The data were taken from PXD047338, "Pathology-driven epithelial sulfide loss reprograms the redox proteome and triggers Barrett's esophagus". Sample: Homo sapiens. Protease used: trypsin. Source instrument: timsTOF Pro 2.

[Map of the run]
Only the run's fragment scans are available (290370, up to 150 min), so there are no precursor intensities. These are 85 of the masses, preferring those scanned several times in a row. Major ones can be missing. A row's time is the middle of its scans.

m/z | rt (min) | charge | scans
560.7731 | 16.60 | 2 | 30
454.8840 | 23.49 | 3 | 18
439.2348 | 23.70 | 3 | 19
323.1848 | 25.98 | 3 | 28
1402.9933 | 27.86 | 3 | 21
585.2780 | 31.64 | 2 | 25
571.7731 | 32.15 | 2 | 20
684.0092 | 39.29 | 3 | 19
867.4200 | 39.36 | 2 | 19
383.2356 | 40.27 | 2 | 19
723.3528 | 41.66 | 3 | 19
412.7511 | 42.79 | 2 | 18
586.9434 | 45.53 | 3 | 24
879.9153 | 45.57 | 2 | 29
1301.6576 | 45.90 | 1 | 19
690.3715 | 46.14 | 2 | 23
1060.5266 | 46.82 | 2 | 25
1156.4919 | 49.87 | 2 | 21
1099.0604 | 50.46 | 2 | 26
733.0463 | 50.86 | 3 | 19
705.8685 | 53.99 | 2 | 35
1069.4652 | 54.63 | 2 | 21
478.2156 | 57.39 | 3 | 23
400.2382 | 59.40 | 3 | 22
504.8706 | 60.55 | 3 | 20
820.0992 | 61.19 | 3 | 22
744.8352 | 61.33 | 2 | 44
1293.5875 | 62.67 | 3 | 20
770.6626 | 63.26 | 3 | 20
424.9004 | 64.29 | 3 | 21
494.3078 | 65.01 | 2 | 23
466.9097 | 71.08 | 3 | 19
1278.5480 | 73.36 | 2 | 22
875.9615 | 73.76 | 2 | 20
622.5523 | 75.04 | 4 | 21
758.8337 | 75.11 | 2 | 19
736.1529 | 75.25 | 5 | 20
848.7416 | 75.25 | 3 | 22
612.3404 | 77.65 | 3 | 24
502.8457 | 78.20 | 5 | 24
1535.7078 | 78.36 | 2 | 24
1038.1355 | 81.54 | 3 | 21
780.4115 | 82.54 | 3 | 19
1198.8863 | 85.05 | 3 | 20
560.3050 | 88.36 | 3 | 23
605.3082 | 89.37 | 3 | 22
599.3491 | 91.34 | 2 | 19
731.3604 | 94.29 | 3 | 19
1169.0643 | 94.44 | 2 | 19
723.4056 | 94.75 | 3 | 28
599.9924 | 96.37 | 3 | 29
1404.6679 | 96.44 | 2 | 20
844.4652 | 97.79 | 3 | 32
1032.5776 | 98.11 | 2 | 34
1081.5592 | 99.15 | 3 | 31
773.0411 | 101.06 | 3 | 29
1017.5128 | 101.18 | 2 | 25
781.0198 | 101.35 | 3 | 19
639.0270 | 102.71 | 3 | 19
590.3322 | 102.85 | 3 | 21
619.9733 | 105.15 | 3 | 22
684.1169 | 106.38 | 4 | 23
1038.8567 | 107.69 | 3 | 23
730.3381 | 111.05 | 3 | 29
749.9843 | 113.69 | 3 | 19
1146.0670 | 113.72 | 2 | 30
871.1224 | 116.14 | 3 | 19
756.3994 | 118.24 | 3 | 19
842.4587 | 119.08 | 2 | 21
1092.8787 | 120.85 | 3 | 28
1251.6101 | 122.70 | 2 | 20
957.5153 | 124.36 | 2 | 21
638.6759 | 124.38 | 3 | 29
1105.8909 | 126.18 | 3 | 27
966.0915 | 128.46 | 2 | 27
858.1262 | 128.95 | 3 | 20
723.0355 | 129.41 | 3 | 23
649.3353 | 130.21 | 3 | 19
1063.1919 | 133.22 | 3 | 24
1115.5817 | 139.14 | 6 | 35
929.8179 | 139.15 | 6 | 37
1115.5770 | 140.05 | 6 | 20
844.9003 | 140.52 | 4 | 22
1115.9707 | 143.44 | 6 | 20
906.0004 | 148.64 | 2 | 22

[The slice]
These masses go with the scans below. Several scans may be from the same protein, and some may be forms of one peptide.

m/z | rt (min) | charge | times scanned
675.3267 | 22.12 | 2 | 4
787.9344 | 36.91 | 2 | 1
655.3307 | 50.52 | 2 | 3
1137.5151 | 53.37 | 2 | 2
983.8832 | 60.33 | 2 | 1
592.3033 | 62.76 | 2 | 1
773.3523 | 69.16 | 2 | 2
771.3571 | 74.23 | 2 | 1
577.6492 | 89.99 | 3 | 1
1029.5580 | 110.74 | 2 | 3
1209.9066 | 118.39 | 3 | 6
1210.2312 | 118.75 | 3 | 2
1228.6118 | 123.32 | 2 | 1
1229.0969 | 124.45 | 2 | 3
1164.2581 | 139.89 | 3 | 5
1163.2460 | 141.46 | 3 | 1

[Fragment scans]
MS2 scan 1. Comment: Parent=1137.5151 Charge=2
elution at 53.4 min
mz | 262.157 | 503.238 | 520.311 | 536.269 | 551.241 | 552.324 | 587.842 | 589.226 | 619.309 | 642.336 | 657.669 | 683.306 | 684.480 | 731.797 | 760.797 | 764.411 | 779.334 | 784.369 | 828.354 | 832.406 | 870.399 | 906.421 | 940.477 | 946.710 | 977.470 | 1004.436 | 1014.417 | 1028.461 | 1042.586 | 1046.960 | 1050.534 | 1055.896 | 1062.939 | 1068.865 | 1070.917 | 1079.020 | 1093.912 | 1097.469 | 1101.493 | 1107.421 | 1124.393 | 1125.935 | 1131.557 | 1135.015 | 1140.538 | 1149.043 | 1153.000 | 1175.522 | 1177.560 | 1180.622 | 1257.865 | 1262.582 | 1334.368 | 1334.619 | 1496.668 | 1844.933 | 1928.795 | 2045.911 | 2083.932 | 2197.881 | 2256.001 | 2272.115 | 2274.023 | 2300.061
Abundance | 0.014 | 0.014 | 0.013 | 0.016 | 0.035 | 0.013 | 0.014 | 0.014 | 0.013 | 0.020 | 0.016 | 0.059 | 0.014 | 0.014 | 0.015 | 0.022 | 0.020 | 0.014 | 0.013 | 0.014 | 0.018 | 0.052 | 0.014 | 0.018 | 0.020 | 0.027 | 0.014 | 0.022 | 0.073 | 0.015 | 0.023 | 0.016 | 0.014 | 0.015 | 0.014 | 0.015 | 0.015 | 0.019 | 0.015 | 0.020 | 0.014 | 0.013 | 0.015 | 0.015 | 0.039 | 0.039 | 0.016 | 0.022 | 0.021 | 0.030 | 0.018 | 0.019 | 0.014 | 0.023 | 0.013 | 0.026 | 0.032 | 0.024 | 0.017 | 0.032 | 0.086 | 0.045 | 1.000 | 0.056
Best match: M(ox)LSTAYEQSAQAAQQVSDSSR - highly likely, 90%
From: Laminin subunit beta-3 (LAMB3, Q13751)
Peak annotations: y5 at 551.241, b6-CH4SO at 619.309, b6 at 683.306, y8 at 906.421, y9 at 977.470, y13 at 1334.619, b14 at 1496.668, parent at 2274.023

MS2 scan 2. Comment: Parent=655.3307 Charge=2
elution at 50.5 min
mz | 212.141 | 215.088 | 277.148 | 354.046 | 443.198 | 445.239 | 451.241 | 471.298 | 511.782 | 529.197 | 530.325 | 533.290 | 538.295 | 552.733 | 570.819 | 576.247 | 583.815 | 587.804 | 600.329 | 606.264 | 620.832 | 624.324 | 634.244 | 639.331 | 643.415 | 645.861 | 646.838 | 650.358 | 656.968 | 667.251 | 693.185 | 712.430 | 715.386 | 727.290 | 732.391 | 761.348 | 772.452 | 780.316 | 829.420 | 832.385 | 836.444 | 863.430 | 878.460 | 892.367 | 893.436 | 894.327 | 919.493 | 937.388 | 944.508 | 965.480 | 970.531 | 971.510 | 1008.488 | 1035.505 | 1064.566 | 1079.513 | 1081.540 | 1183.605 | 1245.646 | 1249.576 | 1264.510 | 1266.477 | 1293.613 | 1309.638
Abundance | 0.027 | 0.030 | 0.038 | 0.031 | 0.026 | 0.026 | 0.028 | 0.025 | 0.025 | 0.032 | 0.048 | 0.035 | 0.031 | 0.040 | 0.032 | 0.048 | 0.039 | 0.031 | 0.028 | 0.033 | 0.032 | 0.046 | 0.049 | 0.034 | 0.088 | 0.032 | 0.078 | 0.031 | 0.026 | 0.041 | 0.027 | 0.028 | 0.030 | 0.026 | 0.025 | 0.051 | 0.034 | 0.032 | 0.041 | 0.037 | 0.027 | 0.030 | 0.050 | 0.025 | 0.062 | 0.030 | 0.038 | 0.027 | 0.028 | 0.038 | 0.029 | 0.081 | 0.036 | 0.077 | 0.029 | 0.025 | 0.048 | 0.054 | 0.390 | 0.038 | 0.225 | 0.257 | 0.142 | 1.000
Best match: M(ox)KDM(ox)ELELLR - highly likely, 90%
From: Laminin subunit beta-3 (LAMB3, Q13751)
Peak annotations: b2-CH4SO at 212.141, y7-H2O 2+ at 451.241, y4 at 530.325, y5 at 643.415, b5 at 667.251, y6 at 772.452, b6 at 780.316, y7 at 919.493, parent at 1309.638

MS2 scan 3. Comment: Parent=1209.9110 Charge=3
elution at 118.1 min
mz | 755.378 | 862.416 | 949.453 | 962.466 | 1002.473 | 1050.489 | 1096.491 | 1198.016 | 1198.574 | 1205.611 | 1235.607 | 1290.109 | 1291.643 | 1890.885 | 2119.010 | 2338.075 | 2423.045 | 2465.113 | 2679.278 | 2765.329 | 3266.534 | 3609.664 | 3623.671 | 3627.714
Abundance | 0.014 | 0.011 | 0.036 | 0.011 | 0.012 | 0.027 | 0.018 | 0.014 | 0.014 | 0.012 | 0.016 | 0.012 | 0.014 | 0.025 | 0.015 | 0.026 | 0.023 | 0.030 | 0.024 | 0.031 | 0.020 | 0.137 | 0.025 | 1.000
Best match: ITGGSHFYVSDEAQNNGLIDAFGALTSGNTDLSQK - highly likely, 90%
From: Calcium-activated chloride channel regulator 4 (CLCA4, Q14CN2)
Peak annotations: y15 2+ at 755.378, y8 at 862.416, y9 at 949.453, b9 at 962.466, b19 2+ at 1002.473, y10 at 1050.489, y25 2+ at 1290.109, y13 at 1291.643, b18 at 1890.885, b20 at 2119.010, b24 at 2465.113, b26 at 2679.278, y27 at 2765.329, b32 at 3266.534, parent at 3627.714

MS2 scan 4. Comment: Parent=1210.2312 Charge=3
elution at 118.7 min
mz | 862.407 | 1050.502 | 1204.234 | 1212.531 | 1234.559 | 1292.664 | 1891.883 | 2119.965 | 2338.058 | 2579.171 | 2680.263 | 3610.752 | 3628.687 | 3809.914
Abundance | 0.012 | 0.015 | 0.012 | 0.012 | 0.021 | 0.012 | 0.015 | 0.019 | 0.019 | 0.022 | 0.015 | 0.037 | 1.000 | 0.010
Best match: ITGGSHFYVSDEAQNN(deam)GLIDAFGALTSGNTDLSQK - less likely, 35% / ITGGSHFYVSDEAQN(deam)NGLIDAFGALTSGNTDLSQK - less likely, 5%
Positional isomers that this scan does not fully resolve.
From: Calcium-activated chloride channel regulator 4 (CLCA4, Q14CN2), if the peptide is right
Peak annotations (top candidate): y10 at 1050.502, parent-H2O 3+ at 1204.234, b18 at 1891.883, b20 at 2119.965, b22 at 2338.058, b25 at 2579.171, b26 at 2680.263, parent at 3628.687

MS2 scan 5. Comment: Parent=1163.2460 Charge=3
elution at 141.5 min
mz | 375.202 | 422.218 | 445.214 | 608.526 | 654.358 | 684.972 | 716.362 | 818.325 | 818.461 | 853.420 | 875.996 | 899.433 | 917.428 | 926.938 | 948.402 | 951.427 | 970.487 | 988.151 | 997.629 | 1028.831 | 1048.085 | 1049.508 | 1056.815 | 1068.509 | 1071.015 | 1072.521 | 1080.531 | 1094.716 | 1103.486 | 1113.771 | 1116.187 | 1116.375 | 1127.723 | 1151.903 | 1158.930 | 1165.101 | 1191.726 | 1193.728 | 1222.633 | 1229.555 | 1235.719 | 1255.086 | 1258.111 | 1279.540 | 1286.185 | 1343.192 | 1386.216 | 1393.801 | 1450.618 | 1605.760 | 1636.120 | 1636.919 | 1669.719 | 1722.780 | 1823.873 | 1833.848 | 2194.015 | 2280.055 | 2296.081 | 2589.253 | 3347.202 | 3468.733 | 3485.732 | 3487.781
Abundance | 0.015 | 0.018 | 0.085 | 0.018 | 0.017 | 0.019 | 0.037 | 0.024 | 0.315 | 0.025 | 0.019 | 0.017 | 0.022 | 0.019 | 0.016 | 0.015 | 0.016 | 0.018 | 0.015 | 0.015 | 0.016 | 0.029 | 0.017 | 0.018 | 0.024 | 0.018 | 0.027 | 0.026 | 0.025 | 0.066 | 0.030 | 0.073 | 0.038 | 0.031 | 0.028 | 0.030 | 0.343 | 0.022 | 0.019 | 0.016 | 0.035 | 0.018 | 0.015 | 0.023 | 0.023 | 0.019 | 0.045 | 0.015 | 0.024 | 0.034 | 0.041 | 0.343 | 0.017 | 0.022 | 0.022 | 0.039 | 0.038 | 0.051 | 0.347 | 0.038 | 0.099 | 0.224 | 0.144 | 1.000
Best match: STWEVISNSEDFKN(deam)TIPM(ox)VTPPPPPVFSLLK - less likely, 25% / STWEVISNSEDFKNTIPM(ox)VTPPPPPVFSLLK via the M+1 peak - less likely, 25%
Deamidation and a 13C precursor both add about 1 Da.
From: Calcium-activated chloride channel regulator 4 (CLCA4, Q14CN2), if the peptide is right
Peak annotations (top candidate): int(PM(ox)VT) at 445.214, b6 at 716.362, y15 2+ at 818.461, b8-H2O at 899.433, b8 at 917.428, b16 2+ at 926.938, y11 at 1191.726, y23 2+ at 1286.185, y24 2+ at 1343.192, b29-H2O 2+ at 1605.760, b15-NH3 at 1722.780, b20-NH3 at 2280.055, parent at 3487.781

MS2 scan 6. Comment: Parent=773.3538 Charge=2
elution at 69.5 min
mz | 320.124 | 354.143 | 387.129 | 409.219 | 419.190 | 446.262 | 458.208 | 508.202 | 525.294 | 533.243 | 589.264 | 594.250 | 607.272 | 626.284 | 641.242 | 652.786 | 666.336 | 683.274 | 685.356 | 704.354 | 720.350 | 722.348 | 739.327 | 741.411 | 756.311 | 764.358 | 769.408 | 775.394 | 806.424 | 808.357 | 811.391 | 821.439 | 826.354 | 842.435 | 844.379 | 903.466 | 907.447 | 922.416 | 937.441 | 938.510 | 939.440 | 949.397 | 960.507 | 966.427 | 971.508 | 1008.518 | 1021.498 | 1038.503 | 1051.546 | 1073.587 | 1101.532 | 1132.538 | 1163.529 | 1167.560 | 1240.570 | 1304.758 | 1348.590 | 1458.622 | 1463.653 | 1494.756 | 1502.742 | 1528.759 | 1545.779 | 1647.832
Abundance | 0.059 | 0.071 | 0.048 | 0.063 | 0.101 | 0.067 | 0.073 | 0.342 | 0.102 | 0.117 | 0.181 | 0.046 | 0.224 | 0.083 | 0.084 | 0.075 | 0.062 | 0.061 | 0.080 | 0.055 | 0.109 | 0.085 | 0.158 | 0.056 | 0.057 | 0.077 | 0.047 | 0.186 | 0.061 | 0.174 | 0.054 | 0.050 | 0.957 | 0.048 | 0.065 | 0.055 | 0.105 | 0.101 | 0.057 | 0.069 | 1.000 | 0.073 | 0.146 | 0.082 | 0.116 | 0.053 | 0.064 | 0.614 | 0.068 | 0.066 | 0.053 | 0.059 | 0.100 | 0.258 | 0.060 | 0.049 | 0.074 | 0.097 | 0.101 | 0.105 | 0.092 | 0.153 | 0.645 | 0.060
Best match: STW(kyn)EVISNSEDFK - about even, 40%
From: Calcium-activated chloride channel regulator 4 (CLCA4, Q14CN2), if the peptide is right
Peak annotations: int(W(kyn)E) at 320.124, int(W(kyn)EV) at 419.190, b4 at 508.202, b5-H2O at 589.264, b5 at 607.272, b6 at 720.350, y6 at 739.327, parent-H2O 2+ at 764.358, y7-H2O at 808.357, y7 at 826.354, y8-NH3 at 922.416, y8 at 939.440, y9-NH3 at 1021.498, y9 at 1038.503, y10 at 1167.560

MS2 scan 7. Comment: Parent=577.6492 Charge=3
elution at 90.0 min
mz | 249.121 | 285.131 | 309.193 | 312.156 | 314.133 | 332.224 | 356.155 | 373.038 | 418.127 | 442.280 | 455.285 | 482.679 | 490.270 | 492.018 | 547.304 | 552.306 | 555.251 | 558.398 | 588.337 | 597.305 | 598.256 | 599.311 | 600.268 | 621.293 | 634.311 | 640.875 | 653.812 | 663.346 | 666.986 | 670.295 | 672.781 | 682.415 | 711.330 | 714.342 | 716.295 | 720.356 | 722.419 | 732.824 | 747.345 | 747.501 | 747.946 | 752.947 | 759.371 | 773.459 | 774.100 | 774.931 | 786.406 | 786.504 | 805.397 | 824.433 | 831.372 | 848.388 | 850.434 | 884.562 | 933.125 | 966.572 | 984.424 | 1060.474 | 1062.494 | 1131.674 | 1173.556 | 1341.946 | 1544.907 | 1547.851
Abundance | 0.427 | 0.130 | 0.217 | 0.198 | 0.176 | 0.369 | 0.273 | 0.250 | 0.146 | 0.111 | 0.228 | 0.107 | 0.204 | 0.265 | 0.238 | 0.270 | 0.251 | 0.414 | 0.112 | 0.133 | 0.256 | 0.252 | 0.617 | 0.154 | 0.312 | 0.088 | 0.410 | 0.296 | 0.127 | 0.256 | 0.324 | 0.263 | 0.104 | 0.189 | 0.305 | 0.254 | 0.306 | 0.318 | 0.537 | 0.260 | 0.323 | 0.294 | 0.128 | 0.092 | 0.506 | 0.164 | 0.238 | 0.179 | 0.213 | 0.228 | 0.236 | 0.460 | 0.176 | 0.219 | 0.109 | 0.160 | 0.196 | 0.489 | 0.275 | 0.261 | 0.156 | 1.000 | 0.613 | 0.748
Best match: GEYIHFTPDLLLGKK - almost certain, 99%
From: Calcium-activated chloride channel regulator 4 (CLCA4, Q14CN2)
Peak annotations: int(TPD) at 314.133, y3 at 332.224, y8 2+ at 442.280, int(DLLL) at 455.285, y5 at 558.398, b5 at 600.268, y12-H2O 2+ at 682.415, b6 at 747.345, y7 at 786.504, b7 at 848.388, b9 at 1060.474, y10 at 1131.674, b10 at 1173.556, y13 at 1544.907

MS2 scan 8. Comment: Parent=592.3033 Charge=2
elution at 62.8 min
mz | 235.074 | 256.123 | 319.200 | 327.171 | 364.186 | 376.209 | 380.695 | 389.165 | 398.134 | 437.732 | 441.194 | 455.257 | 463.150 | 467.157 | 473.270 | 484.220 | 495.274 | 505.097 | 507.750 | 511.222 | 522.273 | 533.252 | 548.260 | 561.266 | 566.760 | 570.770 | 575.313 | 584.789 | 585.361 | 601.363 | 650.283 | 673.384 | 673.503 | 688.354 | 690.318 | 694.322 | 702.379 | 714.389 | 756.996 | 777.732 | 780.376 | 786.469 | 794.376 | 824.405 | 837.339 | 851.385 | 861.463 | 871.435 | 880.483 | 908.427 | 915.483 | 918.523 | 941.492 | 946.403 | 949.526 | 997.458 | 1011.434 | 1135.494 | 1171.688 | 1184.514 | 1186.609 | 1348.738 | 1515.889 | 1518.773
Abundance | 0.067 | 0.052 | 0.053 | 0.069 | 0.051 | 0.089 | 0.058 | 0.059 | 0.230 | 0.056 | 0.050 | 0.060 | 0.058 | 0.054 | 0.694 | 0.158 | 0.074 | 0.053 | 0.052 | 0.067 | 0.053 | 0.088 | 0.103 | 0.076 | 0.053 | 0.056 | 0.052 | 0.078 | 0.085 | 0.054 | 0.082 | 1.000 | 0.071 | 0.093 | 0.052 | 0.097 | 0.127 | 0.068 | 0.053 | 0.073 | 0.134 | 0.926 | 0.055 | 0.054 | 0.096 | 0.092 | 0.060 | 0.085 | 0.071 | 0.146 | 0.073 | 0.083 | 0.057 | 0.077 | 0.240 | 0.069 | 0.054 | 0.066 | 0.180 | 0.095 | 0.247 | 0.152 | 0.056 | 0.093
Best match: M(diox)AYLSIPGTAK - highly likely, 90%
From: Calcium-activated chloride channel regulator 4 (CLCA4, Q14CN2)
Peak annotations: b2 at 235.074, y3 at 319.200, int(YLS) at 364.186, b3 at 398.134, y5-H2O at 455.257, y5 at 473.270, b4 at 511.222, y7 at 673.384, y8 at 786.469, y9 at 949.526

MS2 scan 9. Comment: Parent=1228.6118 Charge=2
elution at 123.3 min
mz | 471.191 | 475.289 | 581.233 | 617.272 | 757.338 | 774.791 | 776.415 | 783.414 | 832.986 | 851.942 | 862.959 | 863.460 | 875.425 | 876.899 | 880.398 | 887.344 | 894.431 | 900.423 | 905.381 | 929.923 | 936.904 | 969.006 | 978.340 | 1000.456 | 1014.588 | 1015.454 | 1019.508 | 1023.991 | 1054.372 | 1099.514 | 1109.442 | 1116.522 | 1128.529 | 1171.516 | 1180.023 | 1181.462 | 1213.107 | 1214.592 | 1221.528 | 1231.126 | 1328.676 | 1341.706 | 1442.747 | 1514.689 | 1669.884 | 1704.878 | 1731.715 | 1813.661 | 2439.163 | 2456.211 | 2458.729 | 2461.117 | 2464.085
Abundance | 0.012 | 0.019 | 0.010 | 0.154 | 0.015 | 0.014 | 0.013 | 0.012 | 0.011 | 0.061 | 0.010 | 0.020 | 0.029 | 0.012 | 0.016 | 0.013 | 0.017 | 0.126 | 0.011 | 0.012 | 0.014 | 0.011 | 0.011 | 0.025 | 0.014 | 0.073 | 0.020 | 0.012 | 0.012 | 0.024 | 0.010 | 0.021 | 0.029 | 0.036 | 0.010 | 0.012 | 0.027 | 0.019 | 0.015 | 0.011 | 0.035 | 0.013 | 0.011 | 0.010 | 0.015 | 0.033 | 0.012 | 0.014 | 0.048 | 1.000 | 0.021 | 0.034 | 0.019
Best match: LNNNGFEDIVIVIDPSVPEDEK - about even, 60%
From: Calcium-activated chloride channel regulator 4 (CLCA4, Q14CN2), if the peptide is right
Peak annotations: y5 at 617.272, b8-NH3 at 887.344, y8 at 900.423, y9 at 1015.454, b10 at 1116.522, y10 at 1128.529, b12 at 1328.676, parent at 2456.211

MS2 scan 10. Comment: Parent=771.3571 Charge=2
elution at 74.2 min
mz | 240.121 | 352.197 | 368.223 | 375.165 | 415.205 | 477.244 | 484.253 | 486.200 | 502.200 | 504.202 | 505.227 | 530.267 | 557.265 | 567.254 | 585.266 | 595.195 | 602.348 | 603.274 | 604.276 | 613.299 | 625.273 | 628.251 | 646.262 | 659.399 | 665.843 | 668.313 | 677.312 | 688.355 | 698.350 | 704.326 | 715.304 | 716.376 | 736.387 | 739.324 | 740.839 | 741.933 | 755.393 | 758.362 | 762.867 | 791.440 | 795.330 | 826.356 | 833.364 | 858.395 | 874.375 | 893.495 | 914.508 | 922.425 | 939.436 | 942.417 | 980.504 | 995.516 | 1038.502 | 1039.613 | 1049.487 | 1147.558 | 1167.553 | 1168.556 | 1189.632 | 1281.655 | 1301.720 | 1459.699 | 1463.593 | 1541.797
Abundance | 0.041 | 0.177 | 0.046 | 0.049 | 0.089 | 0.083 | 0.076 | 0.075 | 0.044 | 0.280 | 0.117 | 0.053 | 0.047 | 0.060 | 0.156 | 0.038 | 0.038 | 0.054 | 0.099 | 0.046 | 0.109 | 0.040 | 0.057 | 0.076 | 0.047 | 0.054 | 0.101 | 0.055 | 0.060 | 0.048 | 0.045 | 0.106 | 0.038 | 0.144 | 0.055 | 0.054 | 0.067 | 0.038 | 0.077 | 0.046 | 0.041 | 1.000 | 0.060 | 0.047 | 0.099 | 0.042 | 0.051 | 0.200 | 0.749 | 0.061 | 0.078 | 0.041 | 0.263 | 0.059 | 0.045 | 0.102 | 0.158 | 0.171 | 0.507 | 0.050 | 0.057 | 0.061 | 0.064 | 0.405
Best match: STWEVISNSEDFK - almost certain, 99%
From: Calcium-activated chloride channel regulator 4 (CLCA4, Q14CN2)
Peak annotations: b3 at 375.165, b4-H2O at 486.200, b4 at 504.202, b5-H2O at 585.266, b5 at 603.274, y5 at 625.273, y11-H2O 2+ at 668.313, y11 2+ at 677.312, b6-H2O at 698.350, y6 at 739.324, y7 at 826.356, y8-NH3 at 922.425, y8 at 939.436, y9 at 1038.502, y10 at 1167.553, y10 isotope at 1168.556

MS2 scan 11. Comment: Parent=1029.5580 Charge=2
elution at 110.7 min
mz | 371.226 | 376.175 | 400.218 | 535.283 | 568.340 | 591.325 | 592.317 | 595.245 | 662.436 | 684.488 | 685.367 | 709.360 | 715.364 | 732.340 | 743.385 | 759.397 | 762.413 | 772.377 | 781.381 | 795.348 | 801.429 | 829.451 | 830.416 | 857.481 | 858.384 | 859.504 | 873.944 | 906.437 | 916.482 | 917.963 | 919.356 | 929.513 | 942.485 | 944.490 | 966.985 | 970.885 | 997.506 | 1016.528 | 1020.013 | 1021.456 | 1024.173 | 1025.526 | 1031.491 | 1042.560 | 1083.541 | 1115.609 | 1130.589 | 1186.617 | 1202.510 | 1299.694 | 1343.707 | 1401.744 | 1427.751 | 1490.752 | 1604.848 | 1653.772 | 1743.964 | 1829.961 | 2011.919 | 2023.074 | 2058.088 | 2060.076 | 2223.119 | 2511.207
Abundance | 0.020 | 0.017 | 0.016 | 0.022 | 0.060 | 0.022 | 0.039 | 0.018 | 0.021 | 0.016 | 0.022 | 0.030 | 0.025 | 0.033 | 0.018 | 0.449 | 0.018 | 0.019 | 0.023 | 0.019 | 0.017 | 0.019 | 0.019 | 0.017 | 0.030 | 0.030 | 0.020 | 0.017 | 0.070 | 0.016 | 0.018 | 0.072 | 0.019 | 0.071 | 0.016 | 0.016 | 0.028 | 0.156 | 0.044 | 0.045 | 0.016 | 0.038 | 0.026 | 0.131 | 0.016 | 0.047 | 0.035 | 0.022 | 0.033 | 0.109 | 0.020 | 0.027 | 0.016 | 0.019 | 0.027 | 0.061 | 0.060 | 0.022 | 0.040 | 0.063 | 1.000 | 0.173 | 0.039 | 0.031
Best match: VQLNLM(ox)DLVSGIPATQSQK - highly likely, 90%
From: Laminin subunit beta-3 (LAMB3, Q13751)
Peak annotations: b5 at 568.340, y7 at 759.397, b7 at 830.416, y9 at 929.513, y10 at 1016.528, b9-NH3 at 1025.526, b9 at 1042.560, y11 at 1115.609, b11 at 1186.617, b12 at 1299.694, y13 at 1343.707, y14 at 1490.752, parent at 2058.088

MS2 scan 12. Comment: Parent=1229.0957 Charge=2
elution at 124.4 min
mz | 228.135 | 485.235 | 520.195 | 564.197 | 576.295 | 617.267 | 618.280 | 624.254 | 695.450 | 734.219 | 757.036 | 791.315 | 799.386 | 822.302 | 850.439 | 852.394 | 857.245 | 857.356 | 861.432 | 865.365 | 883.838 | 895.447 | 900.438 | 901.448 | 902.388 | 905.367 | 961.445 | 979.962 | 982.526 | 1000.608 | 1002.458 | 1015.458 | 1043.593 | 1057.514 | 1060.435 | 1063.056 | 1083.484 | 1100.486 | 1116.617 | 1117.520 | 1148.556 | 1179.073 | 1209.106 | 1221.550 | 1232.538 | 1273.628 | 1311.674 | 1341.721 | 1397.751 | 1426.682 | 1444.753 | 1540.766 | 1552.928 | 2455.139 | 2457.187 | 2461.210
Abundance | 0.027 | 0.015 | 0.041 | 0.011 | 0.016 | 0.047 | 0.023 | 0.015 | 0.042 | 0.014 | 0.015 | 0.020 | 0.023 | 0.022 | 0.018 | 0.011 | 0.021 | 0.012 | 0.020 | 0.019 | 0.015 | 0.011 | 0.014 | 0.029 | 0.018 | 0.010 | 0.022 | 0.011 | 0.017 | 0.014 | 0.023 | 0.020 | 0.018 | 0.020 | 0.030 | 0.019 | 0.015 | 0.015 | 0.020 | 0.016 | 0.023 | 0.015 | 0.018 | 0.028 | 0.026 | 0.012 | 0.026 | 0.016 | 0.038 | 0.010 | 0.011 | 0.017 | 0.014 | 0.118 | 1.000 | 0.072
Best match: LNNN(deam)GFEDIVIVIDPSVPEDEK - more likely than not, 70% / LNN(deam)NGFEDIVIVIDPSVPEDEK - less likely, 15%
Positional isomers that this scan does not fully resolve.
From: Calcium-activated chloride channel regulator 4 (CLCA4, Q14CN2)
Peak annotations (top candidate): b2 at 228.135, y8 at 900.438, b8 at 905.367, y9 at 1015.458, b10-NH3 at 1100.486, b10 at 1117.520, b12-H2O at 1311.674, b14-NH3 at 1540.766

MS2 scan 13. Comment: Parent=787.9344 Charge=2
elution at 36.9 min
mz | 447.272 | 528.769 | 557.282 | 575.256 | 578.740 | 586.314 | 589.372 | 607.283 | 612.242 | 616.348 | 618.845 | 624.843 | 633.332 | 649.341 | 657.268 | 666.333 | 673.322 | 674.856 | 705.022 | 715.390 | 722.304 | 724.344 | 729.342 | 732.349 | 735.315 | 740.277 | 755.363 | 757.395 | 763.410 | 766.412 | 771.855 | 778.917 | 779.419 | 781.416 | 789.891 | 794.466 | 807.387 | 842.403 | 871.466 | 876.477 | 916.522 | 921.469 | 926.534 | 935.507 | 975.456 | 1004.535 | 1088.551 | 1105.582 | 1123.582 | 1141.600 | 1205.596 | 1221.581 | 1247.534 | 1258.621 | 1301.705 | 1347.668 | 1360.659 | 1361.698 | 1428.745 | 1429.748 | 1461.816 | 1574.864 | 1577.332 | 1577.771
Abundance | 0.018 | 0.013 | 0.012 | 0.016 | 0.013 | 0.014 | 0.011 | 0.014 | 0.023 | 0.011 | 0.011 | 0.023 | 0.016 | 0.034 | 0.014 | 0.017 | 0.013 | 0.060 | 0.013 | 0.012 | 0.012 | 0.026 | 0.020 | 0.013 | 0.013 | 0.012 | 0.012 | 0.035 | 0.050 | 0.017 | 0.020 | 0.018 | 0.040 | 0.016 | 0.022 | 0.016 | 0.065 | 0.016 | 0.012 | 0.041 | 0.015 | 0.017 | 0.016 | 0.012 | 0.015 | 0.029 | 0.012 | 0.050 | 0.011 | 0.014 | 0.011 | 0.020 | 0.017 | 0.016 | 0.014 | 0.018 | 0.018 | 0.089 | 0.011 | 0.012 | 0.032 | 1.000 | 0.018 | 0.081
Best match: IIDKTQLNSSSLQK - highly likely, 90%
From: Serine/threonine-protein kinase MARK2 (MARK2, Q7KZI7)
Peak annotations: y6 at 649.341, y12-NH3 2+ at 666.333, y12 2+ at 674.856, parent-NH3 2+ at 779.419, b7-H2O at 794.466, y8 at 876.477, b8 at 926.534, y9 at 1004.535, y10-NH3 at 1088.551, y10 at 1105.582, b13 at 1428.745, b13 isotope at 1429.748, y13 at 1461.816, parent at 1574.864

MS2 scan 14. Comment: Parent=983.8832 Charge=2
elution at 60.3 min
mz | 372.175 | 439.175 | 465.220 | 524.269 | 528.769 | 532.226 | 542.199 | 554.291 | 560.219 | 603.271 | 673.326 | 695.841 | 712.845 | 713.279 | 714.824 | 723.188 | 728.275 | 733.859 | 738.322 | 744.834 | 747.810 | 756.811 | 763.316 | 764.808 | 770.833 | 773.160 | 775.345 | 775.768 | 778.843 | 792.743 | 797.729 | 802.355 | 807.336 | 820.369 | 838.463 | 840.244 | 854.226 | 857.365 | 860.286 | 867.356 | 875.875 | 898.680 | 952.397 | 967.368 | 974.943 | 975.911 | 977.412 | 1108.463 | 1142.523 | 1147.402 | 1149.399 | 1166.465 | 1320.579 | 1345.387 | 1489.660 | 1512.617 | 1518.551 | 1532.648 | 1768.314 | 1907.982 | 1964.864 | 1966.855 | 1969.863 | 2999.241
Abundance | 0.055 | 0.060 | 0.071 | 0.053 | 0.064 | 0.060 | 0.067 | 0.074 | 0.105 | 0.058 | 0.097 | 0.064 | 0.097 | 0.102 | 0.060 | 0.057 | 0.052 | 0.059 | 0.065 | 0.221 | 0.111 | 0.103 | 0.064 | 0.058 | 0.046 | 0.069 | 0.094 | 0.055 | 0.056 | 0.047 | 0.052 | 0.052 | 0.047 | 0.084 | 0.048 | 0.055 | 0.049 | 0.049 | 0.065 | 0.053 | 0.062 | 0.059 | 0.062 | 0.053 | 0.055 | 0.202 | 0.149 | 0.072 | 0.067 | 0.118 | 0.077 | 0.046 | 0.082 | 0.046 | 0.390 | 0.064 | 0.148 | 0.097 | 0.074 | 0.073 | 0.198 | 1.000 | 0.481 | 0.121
Best match: TEAEELFGETM(ox)EM(diox)MDR - less likely, 15% / TEAEELFGETMEM(diox)M(ox)DR - less likely, 10% / TEAEELFGETM(ox)EMM(diox)DR - less likely, 10%
Positional isomers that this scan does not fully resolve.
From: Laminin subunit beta-3 (LAMB3, Q13751), if the peptide is right
Peak annotations (top candidate): a5 at 532.226, b5-H2O at 542.199, b5 at 560.219, b7-H2O at 802.355, b7 at 820.369, y6 at 860.286, y9 at 1147.402

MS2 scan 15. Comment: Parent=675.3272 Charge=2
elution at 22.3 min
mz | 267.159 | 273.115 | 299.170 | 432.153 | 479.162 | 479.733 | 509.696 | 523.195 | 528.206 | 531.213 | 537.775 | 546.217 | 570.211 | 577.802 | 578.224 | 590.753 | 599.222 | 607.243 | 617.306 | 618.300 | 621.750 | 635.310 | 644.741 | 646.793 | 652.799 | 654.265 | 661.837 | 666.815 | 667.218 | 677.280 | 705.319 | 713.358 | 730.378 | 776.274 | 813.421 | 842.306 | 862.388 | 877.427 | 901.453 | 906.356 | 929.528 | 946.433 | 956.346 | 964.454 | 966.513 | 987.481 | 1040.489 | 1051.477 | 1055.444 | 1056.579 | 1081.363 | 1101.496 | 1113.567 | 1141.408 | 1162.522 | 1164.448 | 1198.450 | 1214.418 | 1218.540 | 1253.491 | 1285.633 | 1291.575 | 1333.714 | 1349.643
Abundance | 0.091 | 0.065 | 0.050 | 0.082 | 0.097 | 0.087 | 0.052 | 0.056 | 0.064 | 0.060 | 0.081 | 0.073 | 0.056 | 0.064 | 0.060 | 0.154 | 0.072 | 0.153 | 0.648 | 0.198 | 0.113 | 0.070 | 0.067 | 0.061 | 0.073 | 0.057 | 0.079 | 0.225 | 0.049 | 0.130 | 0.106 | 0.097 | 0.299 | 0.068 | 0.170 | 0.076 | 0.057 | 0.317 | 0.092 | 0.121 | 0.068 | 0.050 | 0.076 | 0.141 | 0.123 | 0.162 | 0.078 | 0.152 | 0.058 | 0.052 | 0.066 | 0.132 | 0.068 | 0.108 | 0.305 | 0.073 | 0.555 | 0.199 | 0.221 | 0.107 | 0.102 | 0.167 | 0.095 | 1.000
Best match: LGQSSM(ox)LGEQGAR - highly likely, 90%
From: Laminin subunit beta-3 (LAMB3, Q13751)
Peak annotations: b3 at 299.170, y6 at 617.306, parent-NH3 2+ at 666.815, y7-NH3 at 713.358, y7 at 730.378, y8-CH4SO at 813.421, y8 at 877.427, y9-H2O at 946.433, y9 at 964.454, y10-CH4SO at 987.481, y10 at 1051.477, y11-NH3 at 1162.522, y12-H2O at 1218.540, parent at 1349.643

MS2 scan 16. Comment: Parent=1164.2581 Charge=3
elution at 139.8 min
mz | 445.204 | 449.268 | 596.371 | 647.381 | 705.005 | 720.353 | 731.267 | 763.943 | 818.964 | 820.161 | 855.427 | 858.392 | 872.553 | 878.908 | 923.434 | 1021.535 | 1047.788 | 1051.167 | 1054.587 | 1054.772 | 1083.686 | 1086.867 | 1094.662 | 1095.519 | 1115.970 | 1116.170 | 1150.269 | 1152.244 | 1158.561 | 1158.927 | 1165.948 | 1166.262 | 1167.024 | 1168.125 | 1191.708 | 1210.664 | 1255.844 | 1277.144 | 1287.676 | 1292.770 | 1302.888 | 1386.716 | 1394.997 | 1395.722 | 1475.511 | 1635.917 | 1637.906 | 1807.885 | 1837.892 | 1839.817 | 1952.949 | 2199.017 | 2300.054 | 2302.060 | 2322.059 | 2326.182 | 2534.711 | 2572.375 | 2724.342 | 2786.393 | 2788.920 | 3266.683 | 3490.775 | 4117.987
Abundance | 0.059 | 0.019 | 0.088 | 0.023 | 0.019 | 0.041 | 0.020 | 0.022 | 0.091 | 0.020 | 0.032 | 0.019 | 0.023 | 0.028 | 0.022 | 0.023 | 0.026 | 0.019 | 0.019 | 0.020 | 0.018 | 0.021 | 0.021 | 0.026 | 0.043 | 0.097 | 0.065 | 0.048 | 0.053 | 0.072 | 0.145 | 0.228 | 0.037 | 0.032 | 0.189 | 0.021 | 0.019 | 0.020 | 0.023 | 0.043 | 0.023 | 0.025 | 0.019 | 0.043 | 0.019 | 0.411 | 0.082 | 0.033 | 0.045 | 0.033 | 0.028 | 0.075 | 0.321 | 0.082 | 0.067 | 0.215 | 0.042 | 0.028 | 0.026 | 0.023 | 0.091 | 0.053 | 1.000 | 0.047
Best match: STW(kyn)EVISNSEDFKNTIPM(ox)VTPPPPPVFSLLK - less likely, 30%
From: Calcium-activated chloride channel regulator 4 (CLCA4, Q14CN2), if the peptide is right
Peak annotations: y11 2+ at 596.371, b6 at 720.353, y10 at 1094.662, y11 at 1191.708, y23-NH3 2+ at 1277.144, y12 at 1292.770, y15 at 1635.917, b16-H2O at 1837.892, b17 at 1952.949, b19 at 2199.017, b20 at 2300.054, parent at 3490.775

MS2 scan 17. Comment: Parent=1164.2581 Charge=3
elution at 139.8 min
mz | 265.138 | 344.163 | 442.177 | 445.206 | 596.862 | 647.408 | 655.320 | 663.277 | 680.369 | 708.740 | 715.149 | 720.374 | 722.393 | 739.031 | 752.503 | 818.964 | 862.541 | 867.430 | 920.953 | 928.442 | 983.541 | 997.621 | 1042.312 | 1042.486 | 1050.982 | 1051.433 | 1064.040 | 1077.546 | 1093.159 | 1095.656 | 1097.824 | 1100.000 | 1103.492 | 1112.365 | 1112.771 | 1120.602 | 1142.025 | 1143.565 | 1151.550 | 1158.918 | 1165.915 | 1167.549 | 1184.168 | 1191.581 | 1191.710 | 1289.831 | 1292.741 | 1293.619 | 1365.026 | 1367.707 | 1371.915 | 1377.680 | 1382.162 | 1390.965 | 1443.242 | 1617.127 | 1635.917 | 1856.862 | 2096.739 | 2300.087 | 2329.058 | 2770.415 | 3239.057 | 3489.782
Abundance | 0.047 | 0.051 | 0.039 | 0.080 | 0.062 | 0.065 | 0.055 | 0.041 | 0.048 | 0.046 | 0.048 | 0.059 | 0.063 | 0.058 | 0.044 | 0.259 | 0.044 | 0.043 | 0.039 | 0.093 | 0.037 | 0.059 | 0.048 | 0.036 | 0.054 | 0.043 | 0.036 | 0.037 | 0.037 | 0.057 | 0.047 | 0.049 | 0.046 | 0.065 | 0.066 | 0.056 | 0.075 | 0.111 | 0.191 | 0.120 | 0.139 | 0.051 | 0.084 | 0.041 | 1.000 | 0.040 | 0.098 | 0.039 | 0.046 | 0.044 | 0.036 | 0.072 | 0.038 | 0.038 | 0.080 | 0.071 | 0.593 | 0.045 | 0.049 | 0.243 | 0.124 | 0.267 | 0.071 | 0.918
Best match: no confident match

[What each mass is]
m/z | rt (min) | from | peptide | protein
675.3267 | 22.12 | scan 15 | LGQSSM(ox)LGEQGAR | LAMB3
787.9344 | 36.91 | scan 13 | IIDKTQLNSSSLQK | MARK2
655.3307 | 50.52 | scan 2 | M(ox)KDM(ox)ELELLR | LAMB3
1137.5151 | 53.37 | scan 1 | M(ox)LSTAYEQSAQAAQQVSDSSR | LAMB3
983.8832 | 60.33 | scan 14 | TEAEELFGETM(ox)EM(diox)MDR (only a guess) | LAMB3, if the peptide is right
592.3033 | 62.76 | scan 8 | M(diox)AYLSIPGTAK | CLCA4
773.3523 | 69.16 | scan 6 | STW(kyn)EVISNSEDFK (only a guess) | CLCA4, if the peptide is right
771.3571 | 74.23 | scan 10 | STWEVISNSEDFK | CLCA4
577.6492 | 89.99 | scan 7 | GEYIHFTPDLLLGKK | CLCA4
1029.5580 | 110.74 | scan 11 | VQLNLM(ox)DLVSGIPATQSQK | LAMB3
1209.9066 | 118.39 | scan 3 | ITGGSHFYVSDEAQNNGLIDAFGALTSGNTDLSQK | CLCA4
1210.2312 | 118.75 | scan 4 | ITGGSHFYVSDEAQNN(deam)GLIDAFGALTSGNTDLSQK (only a guess) | CLCA4, if the peptide is right
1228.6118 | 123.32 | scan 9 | LNNNGFEDIVIVIDPSVPEDEK (uncertain) | CLCA4, if the peptide is right
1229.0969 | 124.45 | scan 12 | LNNN(deam)GFEDIVIVIDPSVPEDEK (site uncertain) | CLCA4
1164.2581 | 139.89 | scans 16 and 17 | STW(kyn)EVISNSEDFKNTIPM(ox)VTPPPPPVFSLLK (only a guess) | CLCA4, if the peptide is right
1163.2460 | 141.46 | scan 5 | STWEVISNSEDFKN(deam)TIPM(ox)VTPPPPPVFSLLK (only a guess) | CLCA4, if the peptide is right

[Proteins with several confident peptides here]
- Scans 1, 2, 11 and 15: 4 peptides of Laminin subunit beta-3 (LAMB3, Q13751). These scans cover residues 189-207, 717-737, 1092-1104 and 1126-1135 of its 1172 residues. Scan 14 may belong here too.
- Scans 3, 7, 8, 10 and 12: 5 peptides of Calcium-activated chloride channel regulator 4 (CLCA4, Q14CN2). These scans cover residues 26-47, 128-142, 271-283, 452-486 and 551-561 of its 919 residues. Scans 4, 5, 6, 9 and 16 may belong here too.